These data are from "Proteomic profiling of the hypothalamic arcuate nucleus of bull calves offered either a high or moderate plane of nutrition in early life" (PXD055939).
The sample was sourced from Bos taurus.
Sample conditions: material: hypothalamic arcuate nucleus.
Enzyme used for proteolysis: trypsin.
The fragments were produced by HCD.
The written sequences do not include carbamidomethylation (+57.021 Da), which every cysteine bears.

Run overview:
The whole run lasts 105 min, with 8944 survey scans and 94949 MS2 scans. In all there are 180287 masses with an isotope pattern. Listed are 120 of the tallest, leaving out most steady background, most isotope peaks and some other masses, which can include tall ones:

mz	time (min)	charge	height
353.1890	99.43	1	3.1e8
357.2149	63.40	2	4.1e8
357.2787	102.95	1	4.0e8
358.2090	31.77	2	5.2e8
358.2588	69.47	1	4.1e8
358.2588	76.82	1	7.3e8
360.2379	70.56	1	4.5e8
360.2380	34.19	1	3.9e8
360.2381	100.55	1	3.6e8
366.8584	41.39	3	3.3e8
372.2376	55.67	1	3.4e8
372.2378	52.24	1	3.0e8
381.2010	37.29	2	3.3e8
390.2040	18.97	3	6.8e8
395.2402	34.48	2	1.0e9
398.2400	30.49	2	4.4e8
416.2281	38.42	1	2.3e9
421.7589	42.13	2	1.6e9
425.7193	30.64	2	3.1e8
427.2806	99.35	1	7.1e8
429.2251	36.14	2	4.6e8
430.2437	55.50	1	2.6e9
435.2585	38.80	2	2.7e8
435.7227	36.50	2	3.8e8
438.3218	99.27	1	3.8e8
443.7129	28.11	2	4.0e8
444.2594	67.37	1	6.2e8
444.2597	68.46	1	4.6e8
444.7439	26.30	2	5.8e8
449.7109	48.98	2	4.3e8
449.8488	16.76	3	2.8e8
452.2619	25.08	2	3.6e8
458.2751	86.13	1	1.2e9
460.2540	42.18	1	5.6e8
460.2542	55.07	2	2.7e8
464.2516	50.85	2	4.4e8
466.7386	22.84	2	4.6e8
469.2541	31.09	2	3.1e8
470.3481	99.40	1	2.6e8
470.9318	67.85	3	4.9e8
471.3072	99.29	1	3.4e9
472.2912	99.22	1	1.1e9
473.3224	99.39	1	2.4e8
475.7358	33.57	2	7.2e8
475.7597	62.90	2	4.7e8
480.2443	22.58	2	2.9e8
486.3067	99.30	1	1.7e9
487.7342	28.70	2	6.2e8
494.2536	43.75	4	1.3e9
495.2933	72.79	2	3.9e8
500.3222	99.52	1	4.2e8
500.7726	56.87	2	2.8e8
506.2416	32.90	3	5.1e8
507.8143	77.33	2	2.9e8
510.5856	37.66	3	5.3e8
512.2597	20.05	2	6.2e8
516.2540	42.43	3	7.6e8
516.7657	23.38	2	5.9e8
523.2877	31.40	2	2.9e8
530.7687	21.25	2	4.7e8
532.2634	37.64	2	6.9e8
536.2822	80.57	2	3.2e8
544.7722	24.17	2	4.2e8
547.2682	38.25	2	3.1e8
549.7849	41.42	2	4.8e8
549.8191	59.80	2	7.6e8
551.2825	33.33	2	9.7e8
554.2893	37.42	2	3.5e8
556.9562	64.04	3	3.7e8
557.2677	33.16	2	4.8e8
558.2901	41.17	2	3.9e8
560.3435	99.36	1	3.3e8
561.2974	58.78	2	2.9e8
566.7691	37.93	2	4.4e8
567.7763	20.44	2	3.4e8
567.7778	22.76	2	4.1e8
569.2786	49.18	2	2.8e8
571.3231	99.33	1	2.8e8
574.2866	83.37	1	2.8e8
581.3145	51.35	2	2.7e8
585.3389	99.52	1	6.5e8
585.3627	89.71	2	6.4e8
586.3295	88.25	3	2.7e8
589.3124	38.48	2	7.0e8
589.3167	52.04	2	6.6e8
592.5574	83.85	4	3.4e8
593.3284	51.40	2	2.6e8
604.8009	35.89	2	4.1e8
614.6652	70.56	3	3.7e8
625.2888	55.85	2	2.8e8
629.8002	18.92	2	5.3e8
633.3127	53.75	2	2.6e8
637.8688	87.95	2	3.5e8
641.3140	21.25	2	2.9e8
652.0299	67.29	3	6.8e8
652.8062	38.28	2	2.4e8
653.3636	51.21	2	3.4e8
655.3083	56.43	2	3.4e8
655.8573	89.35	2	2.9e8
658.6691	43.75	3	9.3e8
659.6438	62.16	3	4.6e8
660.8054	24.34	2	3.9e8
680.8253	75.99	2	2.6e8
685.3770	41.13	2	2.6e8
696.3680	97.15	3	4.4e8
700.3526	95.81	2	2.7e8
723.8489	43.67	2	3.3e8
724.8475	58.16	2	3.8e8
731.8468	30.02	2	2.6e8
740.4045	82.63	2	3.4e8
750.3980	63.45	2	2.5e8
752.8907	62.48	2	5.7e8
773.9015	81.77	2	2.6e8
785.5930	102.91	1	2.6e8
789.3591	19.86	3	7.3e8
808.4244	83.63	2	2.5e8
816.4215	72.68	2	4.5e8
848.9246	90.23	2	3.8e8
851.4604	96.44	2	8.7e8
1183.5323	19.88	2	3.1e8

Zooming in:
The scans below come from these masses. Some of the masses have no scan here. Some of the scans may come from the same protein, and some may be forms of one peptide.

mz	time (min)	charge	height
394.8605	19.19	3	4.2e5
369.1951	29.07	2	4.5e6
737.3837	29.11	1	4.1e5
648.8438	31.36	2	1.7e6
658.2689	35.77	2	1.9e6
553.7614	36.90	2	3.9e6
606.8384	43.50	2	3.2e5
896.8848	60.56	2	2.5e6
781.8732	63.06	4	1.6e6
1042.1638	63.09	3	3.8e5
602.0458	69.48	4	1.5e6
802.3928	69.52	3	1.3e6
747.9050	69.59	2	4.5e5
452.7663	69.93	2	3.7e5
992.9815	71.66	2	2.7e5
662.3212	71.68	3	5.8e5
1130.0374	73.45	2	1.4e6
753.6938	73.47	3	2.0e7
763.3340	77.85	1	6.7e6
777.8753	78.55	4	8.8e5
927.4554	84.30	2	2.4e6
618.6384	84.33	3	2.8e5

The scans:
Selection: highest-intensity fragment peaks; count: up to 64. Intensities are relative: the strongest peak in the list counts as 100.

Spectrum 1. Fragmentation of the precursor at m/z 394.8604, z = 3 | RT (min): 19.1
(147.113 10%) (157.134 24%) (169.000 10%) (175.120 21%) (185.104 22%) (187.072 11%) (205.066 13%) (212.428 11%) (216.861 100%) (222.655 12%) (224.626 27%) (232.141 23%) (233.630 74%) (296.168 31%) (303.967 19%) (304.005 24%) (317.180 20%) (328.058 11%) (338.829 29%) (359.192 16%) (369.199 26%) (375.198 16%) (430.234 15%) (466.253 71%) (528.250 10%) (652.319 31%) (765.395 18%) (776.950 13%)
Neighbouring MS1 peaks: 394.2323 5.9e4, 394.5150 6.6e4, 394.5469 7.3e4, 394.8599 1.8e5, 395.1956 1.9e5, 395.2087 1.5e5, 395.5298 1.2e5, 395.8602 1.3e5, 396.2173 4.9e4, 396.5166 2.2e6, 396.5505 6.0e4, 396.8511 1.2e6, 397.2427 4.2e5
Ion assignments: 175.12 [y1+], 232.14 [y2+], 369.20 [y3+], 185.10 [y3++], 466.25 [y4+], 233.63 [y4++], 652.32 [y6+], 765.40 [y7+], 187.07 [internal-AD], 205.07 [internal-GM(+15.99)]
Candidate peptides:
1. AGM(+15.99)AAIADPHGR (99%)

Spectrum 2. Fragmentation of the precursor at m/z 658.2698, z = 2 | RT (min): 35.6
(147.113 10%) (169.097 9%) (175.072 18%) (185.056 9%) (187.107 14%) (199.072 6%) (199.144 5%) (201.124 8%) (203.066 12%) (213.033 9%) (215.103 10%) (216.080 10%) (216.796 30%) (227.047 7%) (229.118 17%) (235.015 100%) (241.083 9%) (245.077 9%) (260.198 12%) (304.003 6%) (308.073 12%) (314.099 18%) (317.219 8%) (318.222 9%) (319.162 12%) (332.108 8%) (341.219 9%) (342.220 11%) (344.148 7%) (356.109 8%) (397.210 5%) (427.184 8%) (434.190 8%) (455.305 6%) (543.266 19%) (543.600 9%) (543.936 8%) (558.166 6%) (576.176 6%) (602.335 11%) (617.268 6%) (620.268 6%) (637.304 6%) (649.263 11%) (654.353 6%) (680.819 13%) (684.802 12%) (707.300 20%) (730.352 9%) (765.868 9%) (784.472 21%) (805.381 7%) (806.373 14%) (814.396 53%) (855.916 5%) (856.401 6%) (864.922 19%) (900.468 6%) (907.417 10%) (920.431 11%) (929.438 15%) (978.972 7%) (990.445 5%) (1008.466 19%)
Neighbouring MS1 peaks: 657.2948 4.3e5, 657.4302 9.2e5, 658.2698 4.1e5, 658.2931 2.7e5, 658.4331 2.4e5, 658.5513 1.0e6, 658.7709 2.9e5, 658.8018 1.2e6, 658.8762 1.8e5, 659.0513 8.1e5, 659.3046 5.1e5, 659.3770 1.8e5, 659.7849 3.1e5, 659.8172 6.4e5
Ion assignments: 147.11 [y1+], 319.16 [y3+], 434.19 [y4+], 620.27 [y5+], 707.30 [y6+], 806.37 [y7+], 907.42 [y8+], 1008.47 [y9+], 308.07 [b2+], 649.26 [precursor-H2O++]
Candidate peptides:
1. CM(+15.99)TTVSWDGDK (99%)

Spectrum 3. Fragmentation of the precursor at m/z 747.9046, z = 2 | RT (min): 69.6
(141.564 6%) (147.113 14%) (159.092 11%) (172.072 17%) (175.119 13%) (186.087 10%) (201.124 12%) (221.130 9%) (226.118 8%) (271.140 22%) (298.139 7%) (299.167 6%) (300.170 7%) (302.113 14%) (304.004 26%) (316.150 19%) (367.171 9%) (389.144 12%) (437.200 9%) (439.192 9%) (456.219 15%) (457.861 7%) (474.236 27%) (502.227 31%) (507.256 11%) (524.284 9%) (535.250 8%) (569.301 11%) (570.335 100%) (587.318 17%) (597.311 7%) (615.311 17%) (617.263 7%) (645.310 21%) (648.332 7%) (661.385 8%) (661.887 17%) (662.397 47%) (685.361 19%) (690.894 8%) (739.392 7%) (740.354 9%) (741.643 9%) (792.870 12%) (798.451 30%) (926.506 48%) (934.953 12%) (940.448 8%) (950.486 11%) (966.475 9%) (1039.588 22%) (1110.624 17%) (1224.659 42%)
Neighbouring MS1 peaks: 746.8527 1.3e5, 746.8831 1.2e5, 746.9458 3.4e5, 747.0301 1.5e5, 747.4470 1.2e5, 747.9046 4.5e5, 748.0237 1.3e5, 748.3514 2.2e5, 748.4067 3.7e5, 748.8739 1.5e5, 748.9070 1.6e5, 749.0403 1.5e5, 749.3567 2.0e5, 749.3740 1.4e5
Ion assignments: 175.12 [y1+], 570.34 [y5+], 685.36 [y6+], 798.45 [y7+], 926.51 [y8+], 1039.59 [y9+], 1110.62 [y10+], 1224.66 [y11+], 172.07 [b2+], 271.14 [b3+], 456.22 [b5+], 569.30 [b6+], 367.17 [b4-H2O+], 439.19 [b5-NH3+], 739.39 [precursor-NH3++], 186.09 [internal-NA]
Candidate peptides:
1. NGVNALQLDPALNR (99%)

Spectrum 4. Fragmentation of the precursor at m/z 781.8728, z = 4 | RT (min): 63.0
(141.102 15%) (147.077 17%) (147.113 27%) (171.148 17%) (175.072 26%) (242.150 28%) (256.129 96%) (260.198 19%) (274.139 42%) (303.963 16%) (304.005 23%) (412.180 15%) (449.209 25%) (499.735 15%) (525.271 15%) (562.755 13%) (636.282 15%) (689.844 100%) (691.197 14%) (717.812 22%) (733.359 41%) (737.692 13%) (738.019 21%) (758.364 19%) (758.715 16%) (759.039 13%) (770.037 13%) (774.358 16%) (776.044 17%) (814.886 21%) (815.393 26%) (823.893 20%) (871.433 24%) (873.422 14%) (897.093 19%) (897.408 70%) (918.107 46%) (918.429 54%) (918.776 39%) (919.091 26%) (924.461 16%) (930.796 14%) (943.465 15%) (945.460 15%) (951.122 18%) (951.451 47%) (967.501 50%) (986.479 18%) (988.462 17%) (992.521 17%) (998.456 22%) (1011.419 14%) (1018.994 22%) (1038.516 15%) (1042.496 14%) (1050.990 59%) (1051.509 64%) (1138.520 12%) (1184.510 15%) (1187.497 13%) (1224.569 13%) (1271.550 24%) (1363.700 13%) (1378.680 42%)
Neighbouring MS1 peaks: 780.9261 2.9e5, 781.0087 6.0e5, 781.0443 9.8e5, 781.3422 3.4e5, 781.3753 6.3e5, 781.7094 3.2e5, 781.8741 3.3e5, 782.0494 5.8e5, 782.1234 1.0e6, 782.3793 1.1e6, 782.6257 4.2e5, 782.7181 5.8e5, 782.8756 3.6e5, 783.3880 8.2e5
Ion assignments: 147.11 [y1+], 260.20 [y2+], 967.50 [y8+], 1378.68 [y12+], 689.84 [y12++], 733.36 [y13++], 814.89 [y14++], 871.43 [y15++], 918.11 [y24+++], 951.12 [y25+++], 175.07 [b2+], 274.14 [b3+], 1187.50 [b11+], 256.13 [b3-H2O+], 147.08 [a2+], 412.18 [internal-PGEQ], 815.39 [y14++ iso1], 951.45 [y25+++ iso1]
Candidate peptides:
1. SSVVDDM(+15.99)VHSNPVLYSPGEQPDHCVVIK (90%)

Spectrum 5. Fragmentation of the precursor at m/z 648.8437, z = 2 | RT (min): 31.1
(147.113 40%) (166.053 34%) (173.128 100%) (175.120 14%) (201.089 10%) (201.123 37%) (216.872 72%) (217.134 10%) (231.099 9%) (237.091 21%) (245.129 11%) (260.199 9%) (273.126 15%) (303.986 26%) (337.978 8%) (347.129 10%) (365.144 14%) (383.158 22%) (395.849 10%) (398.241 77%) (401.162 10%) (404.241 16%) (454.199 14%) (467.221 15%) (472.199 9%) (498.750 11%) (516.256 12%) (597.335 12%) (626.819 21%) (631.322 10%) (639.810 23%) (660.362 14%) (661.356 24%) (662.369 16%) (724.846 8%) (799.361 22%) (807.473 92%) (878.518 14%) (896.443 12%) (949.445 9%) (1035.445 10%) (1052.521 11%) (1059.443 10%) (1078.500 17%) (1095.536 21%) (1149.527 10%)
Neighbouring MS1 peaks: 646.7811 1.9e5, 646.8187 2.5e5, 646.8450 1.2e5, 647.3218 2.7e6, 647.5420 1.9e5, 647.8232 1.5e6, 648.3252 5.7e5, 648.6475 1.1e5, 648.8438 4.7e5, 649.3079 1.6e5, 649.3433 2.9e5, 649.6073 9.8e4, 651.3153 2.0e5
Ion assignments: 147.11 [y1+], 398.24 [y4+], 597.34 [y6+], 807.47 [y8+], 404.24 [y8++], 878.52 [y9+], 231.10 [b2+], 401.16 [b4-H2O+], 472.20 [b5-H2O+]
Candidate peptides:
1. ETSTAPLAQPPGK (99%)

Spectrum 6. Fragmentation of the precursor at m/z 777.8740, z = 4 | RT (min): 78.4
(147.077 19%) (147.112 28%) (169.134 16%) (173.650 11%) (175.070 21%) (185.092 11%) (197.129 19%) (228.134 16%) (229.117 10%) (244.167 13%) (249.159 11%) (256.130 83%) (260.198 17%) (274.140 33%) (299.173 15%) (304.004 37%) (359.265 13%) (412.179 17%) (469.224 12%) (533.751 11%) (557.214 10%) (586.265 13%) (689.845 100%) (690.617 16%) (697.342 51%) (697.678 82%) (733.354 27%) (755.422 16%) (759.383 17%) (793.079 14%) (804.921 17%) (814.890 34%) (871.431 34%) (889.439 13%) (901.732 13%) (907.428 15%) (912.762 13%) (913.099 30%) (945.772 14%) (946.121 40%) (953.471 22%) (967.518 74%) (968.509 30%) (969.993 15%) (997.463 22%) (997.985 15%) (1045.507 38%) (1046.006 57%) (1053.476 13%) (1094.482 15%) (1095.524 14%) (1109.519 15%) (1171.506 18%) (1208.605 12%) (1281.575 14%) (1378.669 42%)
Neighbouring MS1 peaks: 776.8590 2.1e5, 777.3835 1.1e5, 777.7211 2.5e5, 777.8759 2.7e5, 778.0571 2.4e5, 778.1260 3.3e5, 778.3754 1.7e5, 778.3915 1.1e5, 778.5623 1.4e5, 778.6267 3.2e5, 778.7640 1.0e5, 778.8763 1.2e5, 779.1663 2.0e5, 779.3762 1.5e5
Against scan 4, the neutral mass is about 16.00 Da lighter. Shared peaks include scan 4's y1+, y2+, y8+, y12+, y12++, y13++, y14++ and y15++. Shifted by that mass, divided by the ion's charge: that scan's b11+ to 1171.51, y24+++ to 912.76, y25+++ to 945.77.
Ion assignments: 147.11 [y1+], 260.20 [y2+], 359.27 [y3+], 755.42 [y6+], 967.52 [y8+], 1378.67 [y12+], 689.85 [y12++], 733.35 [y13++], 814.89 [y14++], 871.43 [y15++], 759.38 [y20+++], 912.76 [y24+++], 945.77 [y25+++], 175.07 [b2+], 274.14 [b3+], 1171.51 [b11+], 586.27 [b11++], 256.13 [b3-H2O+], 147.08 [a2+], 169.13 [internal-PV-CO], 185.09 [internal-SP], 197.13 [internal-PV], 412.18 [internal-PGEQ], 913.10 [y24+++ iso1]
Candidate peptides:
1. SSVVDDMVHSNPVLYSPGEQPDHCVVIK (99%)

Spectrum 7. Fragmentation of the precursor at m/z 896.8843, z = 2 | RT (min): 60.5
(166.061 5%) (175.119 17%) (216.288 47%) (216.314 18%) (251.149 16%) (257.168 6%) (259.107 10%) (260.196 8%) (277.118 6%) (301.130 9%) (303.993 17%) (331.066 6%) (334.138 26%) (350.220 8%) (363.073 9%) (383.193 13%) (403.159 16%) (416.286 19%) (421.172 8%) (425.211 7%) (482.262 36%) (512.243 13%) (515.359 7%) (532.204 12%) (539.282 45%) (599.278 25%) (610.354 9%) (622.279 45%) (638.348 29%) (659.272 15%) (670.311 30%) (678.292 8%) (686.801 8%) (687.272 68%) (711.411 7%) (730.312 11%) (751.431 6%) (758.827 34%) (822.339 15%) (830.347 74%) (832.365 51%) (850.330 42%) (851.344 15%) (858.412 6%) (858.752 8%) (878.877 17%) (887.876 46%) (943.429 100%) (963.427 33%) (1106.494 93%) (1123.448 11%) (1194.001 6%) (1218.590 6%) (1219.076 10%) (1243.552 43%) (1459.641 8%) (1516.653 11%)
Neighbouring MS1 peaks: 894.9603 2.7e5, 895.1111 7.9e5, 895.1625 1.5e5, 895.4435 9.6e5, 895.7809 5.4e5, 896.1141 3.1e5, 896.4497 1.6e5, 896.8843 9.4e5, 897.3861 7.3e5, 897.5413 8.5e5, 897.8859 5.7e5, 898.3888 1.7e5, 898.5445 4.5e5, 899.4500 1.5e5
Ion assignments: 175.12 [y1+], 425.21 [y3+], 512.24 [y4+], 599.28 [y5+], 670.31 [y6+], 830.35 [y7+], 943.43 [y8+], 1106.49 [y9+], 1243.55 [y10+], 622.28 [y10++], 686.80 [y11++], 1459.64 [y12+], 730.31 [y12++], 1516.65 [y13+], 758.83 [y13++], 832.37 [y14++], 277.12 [b2+], 334.14 [b3+], 421.17 [b4+], 687.27 [b6+], 850.33 [b7+], 963.43 [b8+], 1123.45 [b9+], 678.29 [y11-NH3++], 259.11 [b2-H2O+], 403.16 [b4-H2O+], 532.20 [b5-H2O+], 822.34 [a7+], 887.88 [precursor-H2O++], 301.13 [internal-HY]
Candidate peptides:
1. (+42.01)-SFGSEHYLCASSSYR (99%)

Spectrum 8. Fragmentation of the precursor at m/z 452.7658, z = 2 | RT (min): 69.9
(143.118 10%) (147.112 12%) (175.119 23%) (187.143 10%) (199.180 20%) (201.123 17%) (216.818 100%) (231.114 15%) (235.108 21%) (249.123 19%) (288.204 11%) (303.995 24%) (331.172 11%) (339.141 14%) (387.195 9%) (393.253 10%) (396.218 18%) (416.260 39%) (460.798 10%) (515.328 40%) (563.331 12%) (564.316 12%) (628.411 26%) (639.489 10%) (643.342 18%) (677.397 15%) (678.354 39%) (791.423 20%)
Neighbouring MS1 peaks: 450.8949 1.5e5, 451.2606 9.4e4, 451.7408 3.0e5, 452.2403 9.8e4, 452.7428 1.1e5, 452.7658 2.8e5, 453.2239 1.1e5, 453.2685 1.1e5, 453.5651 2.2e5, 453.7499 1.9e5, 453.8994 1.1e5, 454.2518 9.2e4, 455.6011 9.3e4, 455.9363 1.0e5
Ion assignments: 175.12 [y1+], 288.20 [y2+], 416.26 [y3+], 515.33 [y4+], 628.41 [y5+], 249.12 [a2+]
Candidate peptides:
1. EFLVQLR (95%)

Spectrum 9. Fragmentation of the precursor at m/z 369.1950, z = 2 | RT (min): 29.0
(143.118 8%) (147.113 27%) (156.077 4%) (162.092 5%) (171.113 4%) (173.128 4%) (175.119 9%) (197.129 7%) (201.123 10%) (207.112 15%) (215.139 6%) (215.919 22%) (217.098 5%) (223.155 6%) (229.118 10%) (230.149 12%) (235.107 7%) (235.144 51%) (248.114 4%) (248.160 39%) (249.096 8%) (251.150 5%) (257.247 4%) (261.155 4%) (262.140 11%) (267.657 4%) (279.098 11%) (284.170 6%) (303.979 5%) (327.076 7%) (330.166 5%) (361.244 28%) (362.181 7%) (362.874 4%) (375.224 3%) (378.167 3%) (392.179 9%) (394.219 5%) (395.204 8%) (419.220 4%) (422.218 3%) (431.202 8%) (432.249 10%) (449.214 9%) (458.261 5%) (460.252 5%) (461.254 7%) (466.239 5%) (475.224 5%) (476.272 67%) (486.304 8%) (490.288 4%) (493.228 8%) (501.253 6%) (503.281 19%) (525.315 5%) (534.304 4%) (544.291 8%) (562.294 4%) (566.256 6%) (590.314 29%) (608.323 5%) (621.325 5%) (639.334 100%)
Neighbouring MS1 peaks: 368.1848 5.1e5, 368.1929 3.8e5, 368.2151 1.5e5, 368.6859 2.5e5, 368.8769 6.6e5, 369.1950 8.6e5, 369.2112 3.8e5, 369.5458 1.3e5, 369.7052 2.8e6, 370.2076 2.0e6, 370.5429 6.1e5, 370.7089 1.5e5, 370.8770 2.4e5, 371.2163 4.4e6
Ion assignments: 147.11 [y1+], 262.14 [y2+], 375.22 [y3+], 432.25 [y4+], 503.28 [y5+], 590.31 [y6+], 235.11 [b2+], 217.10 [b2-H2O+], 207.11 [a2+]
Candidate peptides:
1. FSAGLDK (99%)

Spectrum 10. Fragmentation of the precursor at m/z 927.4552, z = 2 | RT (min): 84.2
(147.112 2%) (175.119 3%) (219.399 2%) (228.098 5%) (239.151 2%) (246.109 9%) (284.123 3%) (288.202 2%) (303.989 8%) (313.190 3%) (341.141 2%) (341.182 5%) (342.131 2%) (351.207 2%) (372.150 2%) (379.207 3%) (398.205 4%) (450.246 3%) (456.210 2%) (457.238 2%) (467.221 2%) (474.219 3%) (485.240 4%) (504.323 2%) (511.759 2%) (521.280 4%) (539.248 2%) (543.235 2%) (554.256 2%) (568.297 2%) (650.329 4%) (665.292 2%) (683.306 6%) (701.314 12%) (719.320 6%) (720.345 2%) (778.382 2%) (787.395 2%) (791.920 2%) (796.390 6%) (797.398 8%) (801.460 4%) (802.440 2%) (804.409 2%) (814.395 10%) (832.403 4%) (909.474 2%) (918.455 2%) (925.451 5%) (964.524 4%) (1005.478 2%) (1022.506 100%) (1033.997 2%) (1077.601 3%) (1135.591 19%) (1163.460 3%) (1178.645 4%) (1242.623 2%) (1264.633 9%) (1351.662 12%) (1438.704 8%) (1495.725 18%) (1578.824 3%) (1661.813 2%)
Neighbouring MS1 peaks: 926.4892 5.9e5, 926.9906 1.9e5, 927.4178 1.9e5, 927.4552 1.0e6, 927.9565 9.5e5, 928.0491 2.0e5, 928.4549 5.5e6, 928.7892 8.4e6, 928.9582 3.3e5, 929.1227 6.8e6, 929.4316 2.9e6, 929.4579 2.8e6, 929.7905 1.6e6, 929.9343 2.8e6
Ion assignments: 175.12 [y1+], 379.21 [y3+], 450.25 [y4+], 521.28 [y5+], 650.33 [y6+], 797.40 [y7+], 925.45 [y9+], 1022.51 [y10+], 511.76 [y10++], 1135.59 [y11+], 568.30 [y11++], 1264.63 [y12+], 1351.66 [y13+], 1438.70 [y14+], 1495.73 [y15+], 246.11 [b3+], 719.32 [b8+], 832.40 [b9+], 1005.48 [y10-NH3+], 796.39 [y16-NH3++], 228.10 [b3-H2O+], 341.18 [b4-H2O+], 398.21 [b5-H2O+], 485.24 [b6-H2O+], 701.31 [b8-H2O+], 814.40 [b9-H2O+], 804.41 [a9+], 918.46 [precursor-H2O++]
Candidate peptides:
1. SGTIGSSELPGAFEAAGFR (99%)

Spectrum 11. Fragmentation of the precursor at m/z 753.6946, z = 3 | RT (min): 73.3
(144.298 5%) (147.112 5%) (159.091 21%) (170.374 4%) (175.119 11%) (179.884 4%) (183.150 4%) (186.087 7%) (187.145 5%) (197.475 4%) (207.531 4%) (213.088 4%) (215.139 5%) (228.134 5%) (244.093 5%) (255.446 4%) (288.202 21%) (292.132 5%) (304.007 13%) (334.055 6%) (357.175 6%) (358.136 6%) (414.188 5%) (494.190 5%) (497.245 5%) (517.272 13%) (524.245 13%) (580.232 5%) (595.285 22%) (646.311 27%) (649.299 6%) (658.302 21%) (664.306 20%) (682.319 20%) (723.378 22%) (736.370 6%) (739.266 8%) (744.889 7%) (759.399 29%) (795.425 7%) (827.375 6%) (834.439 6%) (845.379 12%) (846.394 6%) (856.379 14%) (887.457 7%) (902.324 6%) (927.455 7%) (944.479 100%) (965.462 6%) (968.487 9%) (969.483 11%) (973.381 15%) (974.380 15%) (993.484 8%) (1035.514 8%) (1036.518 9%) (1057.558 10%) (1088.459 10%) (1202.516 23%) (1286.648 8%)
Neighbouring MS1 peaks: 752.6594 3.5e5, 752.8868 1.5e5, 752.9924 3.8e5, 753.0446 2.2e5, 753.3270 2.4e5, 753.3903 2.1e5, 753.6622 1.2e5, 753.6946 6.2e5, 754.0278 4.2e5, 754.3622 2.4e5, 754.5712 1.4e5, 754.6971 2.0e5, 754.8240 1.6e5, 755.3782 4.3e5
Ion assignments: 175.12 [y1+], 288.20 [y2+], 517.27 [y4+], 646.31 [y5+], 759.40 [y6+], 887.46 [y7+], 944.48 [y8+], 1057.56 [y9+], 1286.65 [y11+], 524.25 [b5+], 595.29 [b6+], 682.32 [b7+], 845.38 [b8+], 1088.46 [b10+], 1202.52 [b11+], 658.30 [b12++], 927.46 [y8-NH3+], 664.31 [b7-H2O+], 827.38 [b8-H2O+], 414.19 [b8-H2O++], 649.30 [b12-H2O++], 186.09 [internal-GQ], 228.13 [internal-NI], 244.09 [internal-QD], 357.18 [internal-LEN], 358.14 [internal-QDN], 494.19 [internal-SYQD]
Candidate peptides:
1. HSAEVASYQDNIGQLENDLR (99%)

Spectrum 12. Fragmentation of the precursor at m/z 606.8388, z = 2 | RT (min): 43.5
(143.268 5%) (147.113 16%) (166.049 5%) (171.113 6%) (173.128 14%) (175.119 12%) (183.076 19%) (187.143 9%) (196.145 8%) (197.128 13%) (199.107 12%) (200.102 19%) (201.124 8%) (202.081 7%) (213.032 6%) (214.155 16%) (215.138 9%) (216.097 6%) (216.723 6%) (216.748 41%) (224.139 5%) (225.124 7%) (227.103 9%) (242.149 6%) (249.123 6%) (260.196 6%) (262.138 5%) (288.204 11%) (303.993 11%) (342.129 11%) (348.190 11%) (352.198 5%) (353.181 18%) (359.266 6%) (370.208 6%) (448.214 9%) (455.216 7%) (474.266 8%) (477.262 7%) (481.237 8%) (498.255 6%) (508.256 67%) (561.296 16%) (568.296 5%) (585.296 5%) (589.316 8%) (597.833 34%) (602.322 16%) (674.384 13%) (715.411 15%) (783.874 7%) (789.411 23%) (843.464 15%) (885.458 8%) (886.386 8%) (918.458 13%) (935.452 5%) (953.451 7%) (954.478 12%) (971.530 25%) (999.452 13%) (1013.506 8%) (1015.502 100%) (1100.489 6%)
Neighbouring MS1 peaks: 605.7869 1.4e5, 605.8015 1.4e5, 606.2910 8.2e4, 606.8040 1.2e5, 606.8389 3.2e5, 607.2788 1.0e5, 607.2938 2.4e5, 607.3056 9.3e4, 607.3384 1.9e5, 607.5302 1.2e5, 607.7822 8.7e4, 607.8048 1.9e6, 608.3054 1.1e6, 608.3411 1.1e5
Ion assignments: 175.12 [y1+], 288.20 [y2+], 474.27 [y4+], 602.32 [y5+], 715.41 [y6+], 843.46 [y7+], 971.53 [y8+], 242.15 [b2+], 370.21 [b3+], 585.30 [y5-NH3+], 477.26 [y8-H2O++], 224.14 [b2-H2O+], 225.12 [b2-NH3+], 352.20 [b3-H2O+], 353.18 [b3-NH3+], 481.24 [b4-NH3+], 214.16 [a2+], 597.83 [precursor-H2O++]
Candidate peptides:
1. QIQQLQGELR (99%)
Further peaks fit a co-eluting peptide: AQPEDIISEGR/2 at m/z 607.80, with 200.10 [b2+], 448.21 [y4+], 561.30 [y5+], 674.38 [y6+], 789.41 [y7+], 1015.50 [y9+]

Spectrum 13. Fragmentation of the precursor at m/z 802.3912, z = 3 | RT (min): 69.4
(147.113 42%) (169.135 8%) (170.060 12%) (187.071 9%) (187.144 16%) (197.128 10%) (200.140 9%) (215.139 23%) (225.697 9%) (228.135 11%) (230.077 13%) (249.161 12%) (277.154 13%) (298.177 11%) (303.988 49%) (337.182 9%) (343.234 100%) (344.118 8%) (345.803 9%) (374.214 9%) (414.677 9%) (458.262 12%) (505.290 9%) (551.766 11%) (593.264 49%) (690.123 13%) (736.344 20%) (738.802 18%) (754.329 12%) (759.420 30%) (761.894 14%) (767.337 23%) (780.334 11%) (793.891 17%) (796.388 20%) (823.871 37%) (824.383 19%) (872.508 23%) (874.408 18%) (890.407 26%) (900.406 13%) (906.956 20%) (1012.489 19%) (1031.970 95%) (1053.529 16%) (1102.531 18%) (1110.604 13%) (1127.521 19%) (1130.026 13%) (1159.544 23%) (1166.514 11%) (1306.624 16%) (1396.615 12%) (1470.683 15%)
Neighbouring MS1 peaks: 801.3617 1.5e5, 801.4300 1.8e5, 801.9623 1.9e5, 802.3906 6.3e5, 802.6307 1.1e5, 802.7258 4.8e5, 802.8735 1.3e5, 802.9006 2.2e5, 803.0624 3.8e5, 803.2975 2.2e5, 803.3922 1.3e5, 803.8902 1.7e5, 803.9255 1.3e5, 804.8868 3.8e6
Ion assignments: 147.11 [y1+], 343.23 [y3+], 458.26 [y4+], 759.42 [y7+], 872.51 [y8+], 505.29 [y9++], 1110.60 [y10+], 793.89 [y14++], 906.96 [y16++], 593.26 [b5+], 890.41 [b8+], 1166.51 [b10+], 1396.62 [b12+], 767.34 [b13++], 823.87 [b14++], 874.41 [b15++], 1031.97 [b18++], 1130.03 [b20++], 796.39 [precursor-H2O+++], 169.14 [internal-PV-CO], 187.14 [internal-LT-CO], 197.13 [internal-PV], 215.14 [internal-LT]
Candidate peptides:
1. TYRGDPEAFEETHLTSLDPVK (99%)

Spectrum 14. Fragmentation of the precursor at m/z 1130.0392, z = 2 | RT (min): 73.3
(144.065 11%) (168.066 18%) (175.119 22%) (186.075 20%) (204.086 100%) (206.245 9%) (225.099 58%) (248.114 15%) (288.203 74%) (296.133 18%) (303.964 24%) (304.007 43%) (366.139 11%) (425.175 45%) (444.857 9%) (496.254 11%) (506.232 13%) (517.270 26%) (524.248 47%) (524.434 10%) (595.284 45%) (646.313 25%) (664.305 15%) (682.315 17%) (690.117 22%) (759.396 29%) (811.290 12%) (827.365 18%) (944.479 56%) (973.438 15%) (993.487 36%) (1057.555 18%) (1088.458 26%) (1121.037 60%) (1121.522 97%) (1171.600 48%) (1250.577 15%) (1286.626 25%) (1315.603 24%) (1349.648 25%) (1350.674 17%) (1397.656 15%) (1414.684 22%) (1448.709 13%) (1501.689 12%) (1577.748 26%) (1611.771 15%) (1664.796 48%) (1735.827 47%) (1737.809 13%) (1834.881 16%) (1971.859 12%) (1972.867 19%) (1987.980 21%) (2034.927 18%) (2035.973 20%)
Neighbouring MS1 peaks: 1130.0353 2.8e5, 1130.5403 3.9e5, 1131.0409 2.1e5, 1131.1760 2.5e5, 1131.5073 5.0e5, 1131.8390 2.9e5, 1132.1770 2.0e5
Same neutral mass as scan 11, at another charge and at about the same time. The peaks in common include scan 11's y1+, y2+, y4+, y5+, y6+, y8+, y9+ and y11+.
Ion assignments: 175.12 [y1+], 288.20 [y2+], 517.27 [y4+], 646.31 [y5+], 759.40 [y6+], 944.48 [y8+], 1057.56 [y9+], 1171.60 [y10+], 1286.63 [y11+], 1414.68 [y12+], 1577.75 [y13+], 1664.80 [y14+], 1735.83 [y15+], 1834.88 [y16+], 225.10 [b2+], 296.13 [b3+], 425.18 [b4+], 524.25 [b5+], 595.28 [b6+], 682.32 [b7+], 973.44 [b9+], 1088.46 [b10+], 1315.60 [b12+], 1971.86 [b18+], 1397.66 [y12-NH3+], 506.23 [b5-H2O+], 664.31 [b7-H2O+], 827.37 [b8-H2O+], 1121.04 [precursor-H2O++], 1121.52 [precursor-NH3++], 1972.87 [b18+ iso1]
Candidate peptides:
1. HSAEVASYQDNIGQLENDLR (99%)

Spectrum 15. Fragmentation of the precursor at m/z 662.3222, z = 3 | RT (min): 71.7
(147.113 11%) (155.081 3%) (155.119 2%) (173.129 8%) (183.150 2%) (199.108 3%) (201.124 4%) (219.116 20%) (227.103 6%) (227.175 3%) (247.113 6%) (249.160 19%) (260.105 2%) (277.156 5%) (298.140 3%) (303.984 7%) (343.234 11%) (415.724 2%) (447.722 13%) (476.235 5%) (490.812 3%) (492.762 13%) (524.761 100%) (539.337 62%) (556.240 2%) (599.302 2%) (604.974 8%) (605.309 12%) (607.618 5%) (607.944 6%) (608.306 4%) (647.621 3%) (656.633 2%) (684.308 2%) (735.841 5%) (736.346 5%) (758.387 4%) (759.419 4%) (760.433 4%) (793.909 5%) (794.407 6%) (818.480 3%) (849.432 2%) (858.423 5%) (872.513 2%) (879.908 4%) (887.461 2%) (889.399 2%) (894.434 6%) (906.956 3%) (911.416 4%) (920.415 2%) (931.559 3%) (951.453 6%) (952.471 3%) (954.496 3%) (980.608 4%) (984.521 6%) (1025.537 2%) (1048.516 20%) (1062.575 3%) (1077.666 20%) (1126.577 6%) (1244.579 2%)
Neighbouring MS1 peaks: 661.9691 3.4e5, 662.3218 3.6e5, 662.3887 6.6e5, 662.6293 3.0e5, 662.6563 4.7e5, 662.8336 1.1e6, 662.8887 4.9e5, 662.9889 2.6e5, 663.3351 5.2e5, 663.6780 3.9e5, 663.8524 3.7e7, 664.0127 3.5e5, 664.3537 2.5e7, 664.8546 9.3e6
Against scan 13, this peptide measures about 420.21 Da lighter. Shared peaks include that scan's y1+, y3+, y7+, y8+, y14++ and y16++.
Ion assignments: 147.11 [y1+], 343.23 [y3+], 759.42 [y7+], 872.51 [y8+], 758.39 [y13++], 793.91 [y14++], 858.42 [y15++], 906.96 [y16++], 604.97 [y16+++], 849.43 [y15-H2O++], 605.31 [y16+++ iso1], 794.41 [y14++ iso1]
Candidate peptides:
1. GDPEAFEETHLTSLDPVK (90%)

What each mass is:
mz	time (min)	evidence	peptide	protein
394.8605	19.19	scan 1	AGM(+15.99)AAIADPHGR	a variant or close relative of SLC27A1
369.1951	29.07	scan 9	FSAGLDK	ISYNA1
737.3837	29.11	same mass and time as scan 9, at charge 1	FSAGLDK	ISYNA1
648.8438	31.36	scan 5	ETSTAPLAQPPGK	SLC27A1
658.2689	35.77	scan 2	CM(+15.99)TTVSWDGDK	RBP1
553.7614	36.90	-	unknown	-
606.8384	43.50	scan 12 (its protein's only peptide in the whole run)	QIQQLQGELR	CCDC136 (rests on one peptide)
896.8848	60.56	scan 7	(+42.01)-SFGSEHYLCASSSYR	INA
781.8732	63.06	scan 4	SSVVDDM(+15.99)VHSNPVLYSPGEQPDHCVVIK	ISYNA1
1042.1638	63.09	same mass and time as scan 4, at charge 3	SSVVDDM(+15.99)VHSNPVLYSPGEQPDHCVVIK	ISYNA1
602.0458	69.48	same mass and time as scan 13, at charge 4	TYRGDPEAFEETHLTSLDPVK	PNPO
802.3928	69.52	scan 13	TYRGDPEAFEETHLTSLDPVK	PNPO
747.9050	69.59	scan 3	NGVNALQLDPALNR	WDR48
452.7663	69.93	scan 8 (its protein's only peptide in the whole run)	EFLVQLR	TRIM9 (rests on one peptide)
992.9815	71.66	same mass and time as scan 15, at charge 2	GDPEAFEETHLTSLDPVK	PNPO
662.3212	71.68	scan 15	GDPEAFEETHLTSLDPVK	PNPO
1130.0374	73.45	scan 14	HSAEVASYQDNIGQLENDLR	INA
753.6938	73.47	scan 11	HSAEVASYQDNIGQLENDLR	INA
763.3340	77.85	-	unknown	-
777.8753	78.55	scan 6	SSVVDDMVHSNPVLYSPGEQPDHCVVIK	ISYNA1
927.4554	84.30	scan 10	SGTIGSSELPGAFEAAGFR	CAPNS1
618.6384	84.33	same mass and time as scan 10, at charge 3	SGTIGSSELPGAFEAAGFR	CAPNS1

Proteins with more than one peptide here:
- Scans 1 and 5: 2 peptides of Long-chain fatty acid transport protein 1 (SLC27A1, Q3ZKN0) or of its close relatives.
- Scans 4, 6 and 9: 2 peptides of Inositol-3-phosphate synthase 1 (ISYNA1, Q2NL29). These scans cover residues 216-222 and 357-384 of its 557 residues.
- Scans 7, 11 and 14: 2 peptides of Alpha-internexin (INA, Q08DH7). These scans cover residues 2-16 and 347-366 of its 499 residues.
- Scans 13 and 15: 2 peptides of Pyridoxine-5'-phosphate oxidase (PNPO, Q5E9K3). These scans cover residues 40-60 of its 261 residues.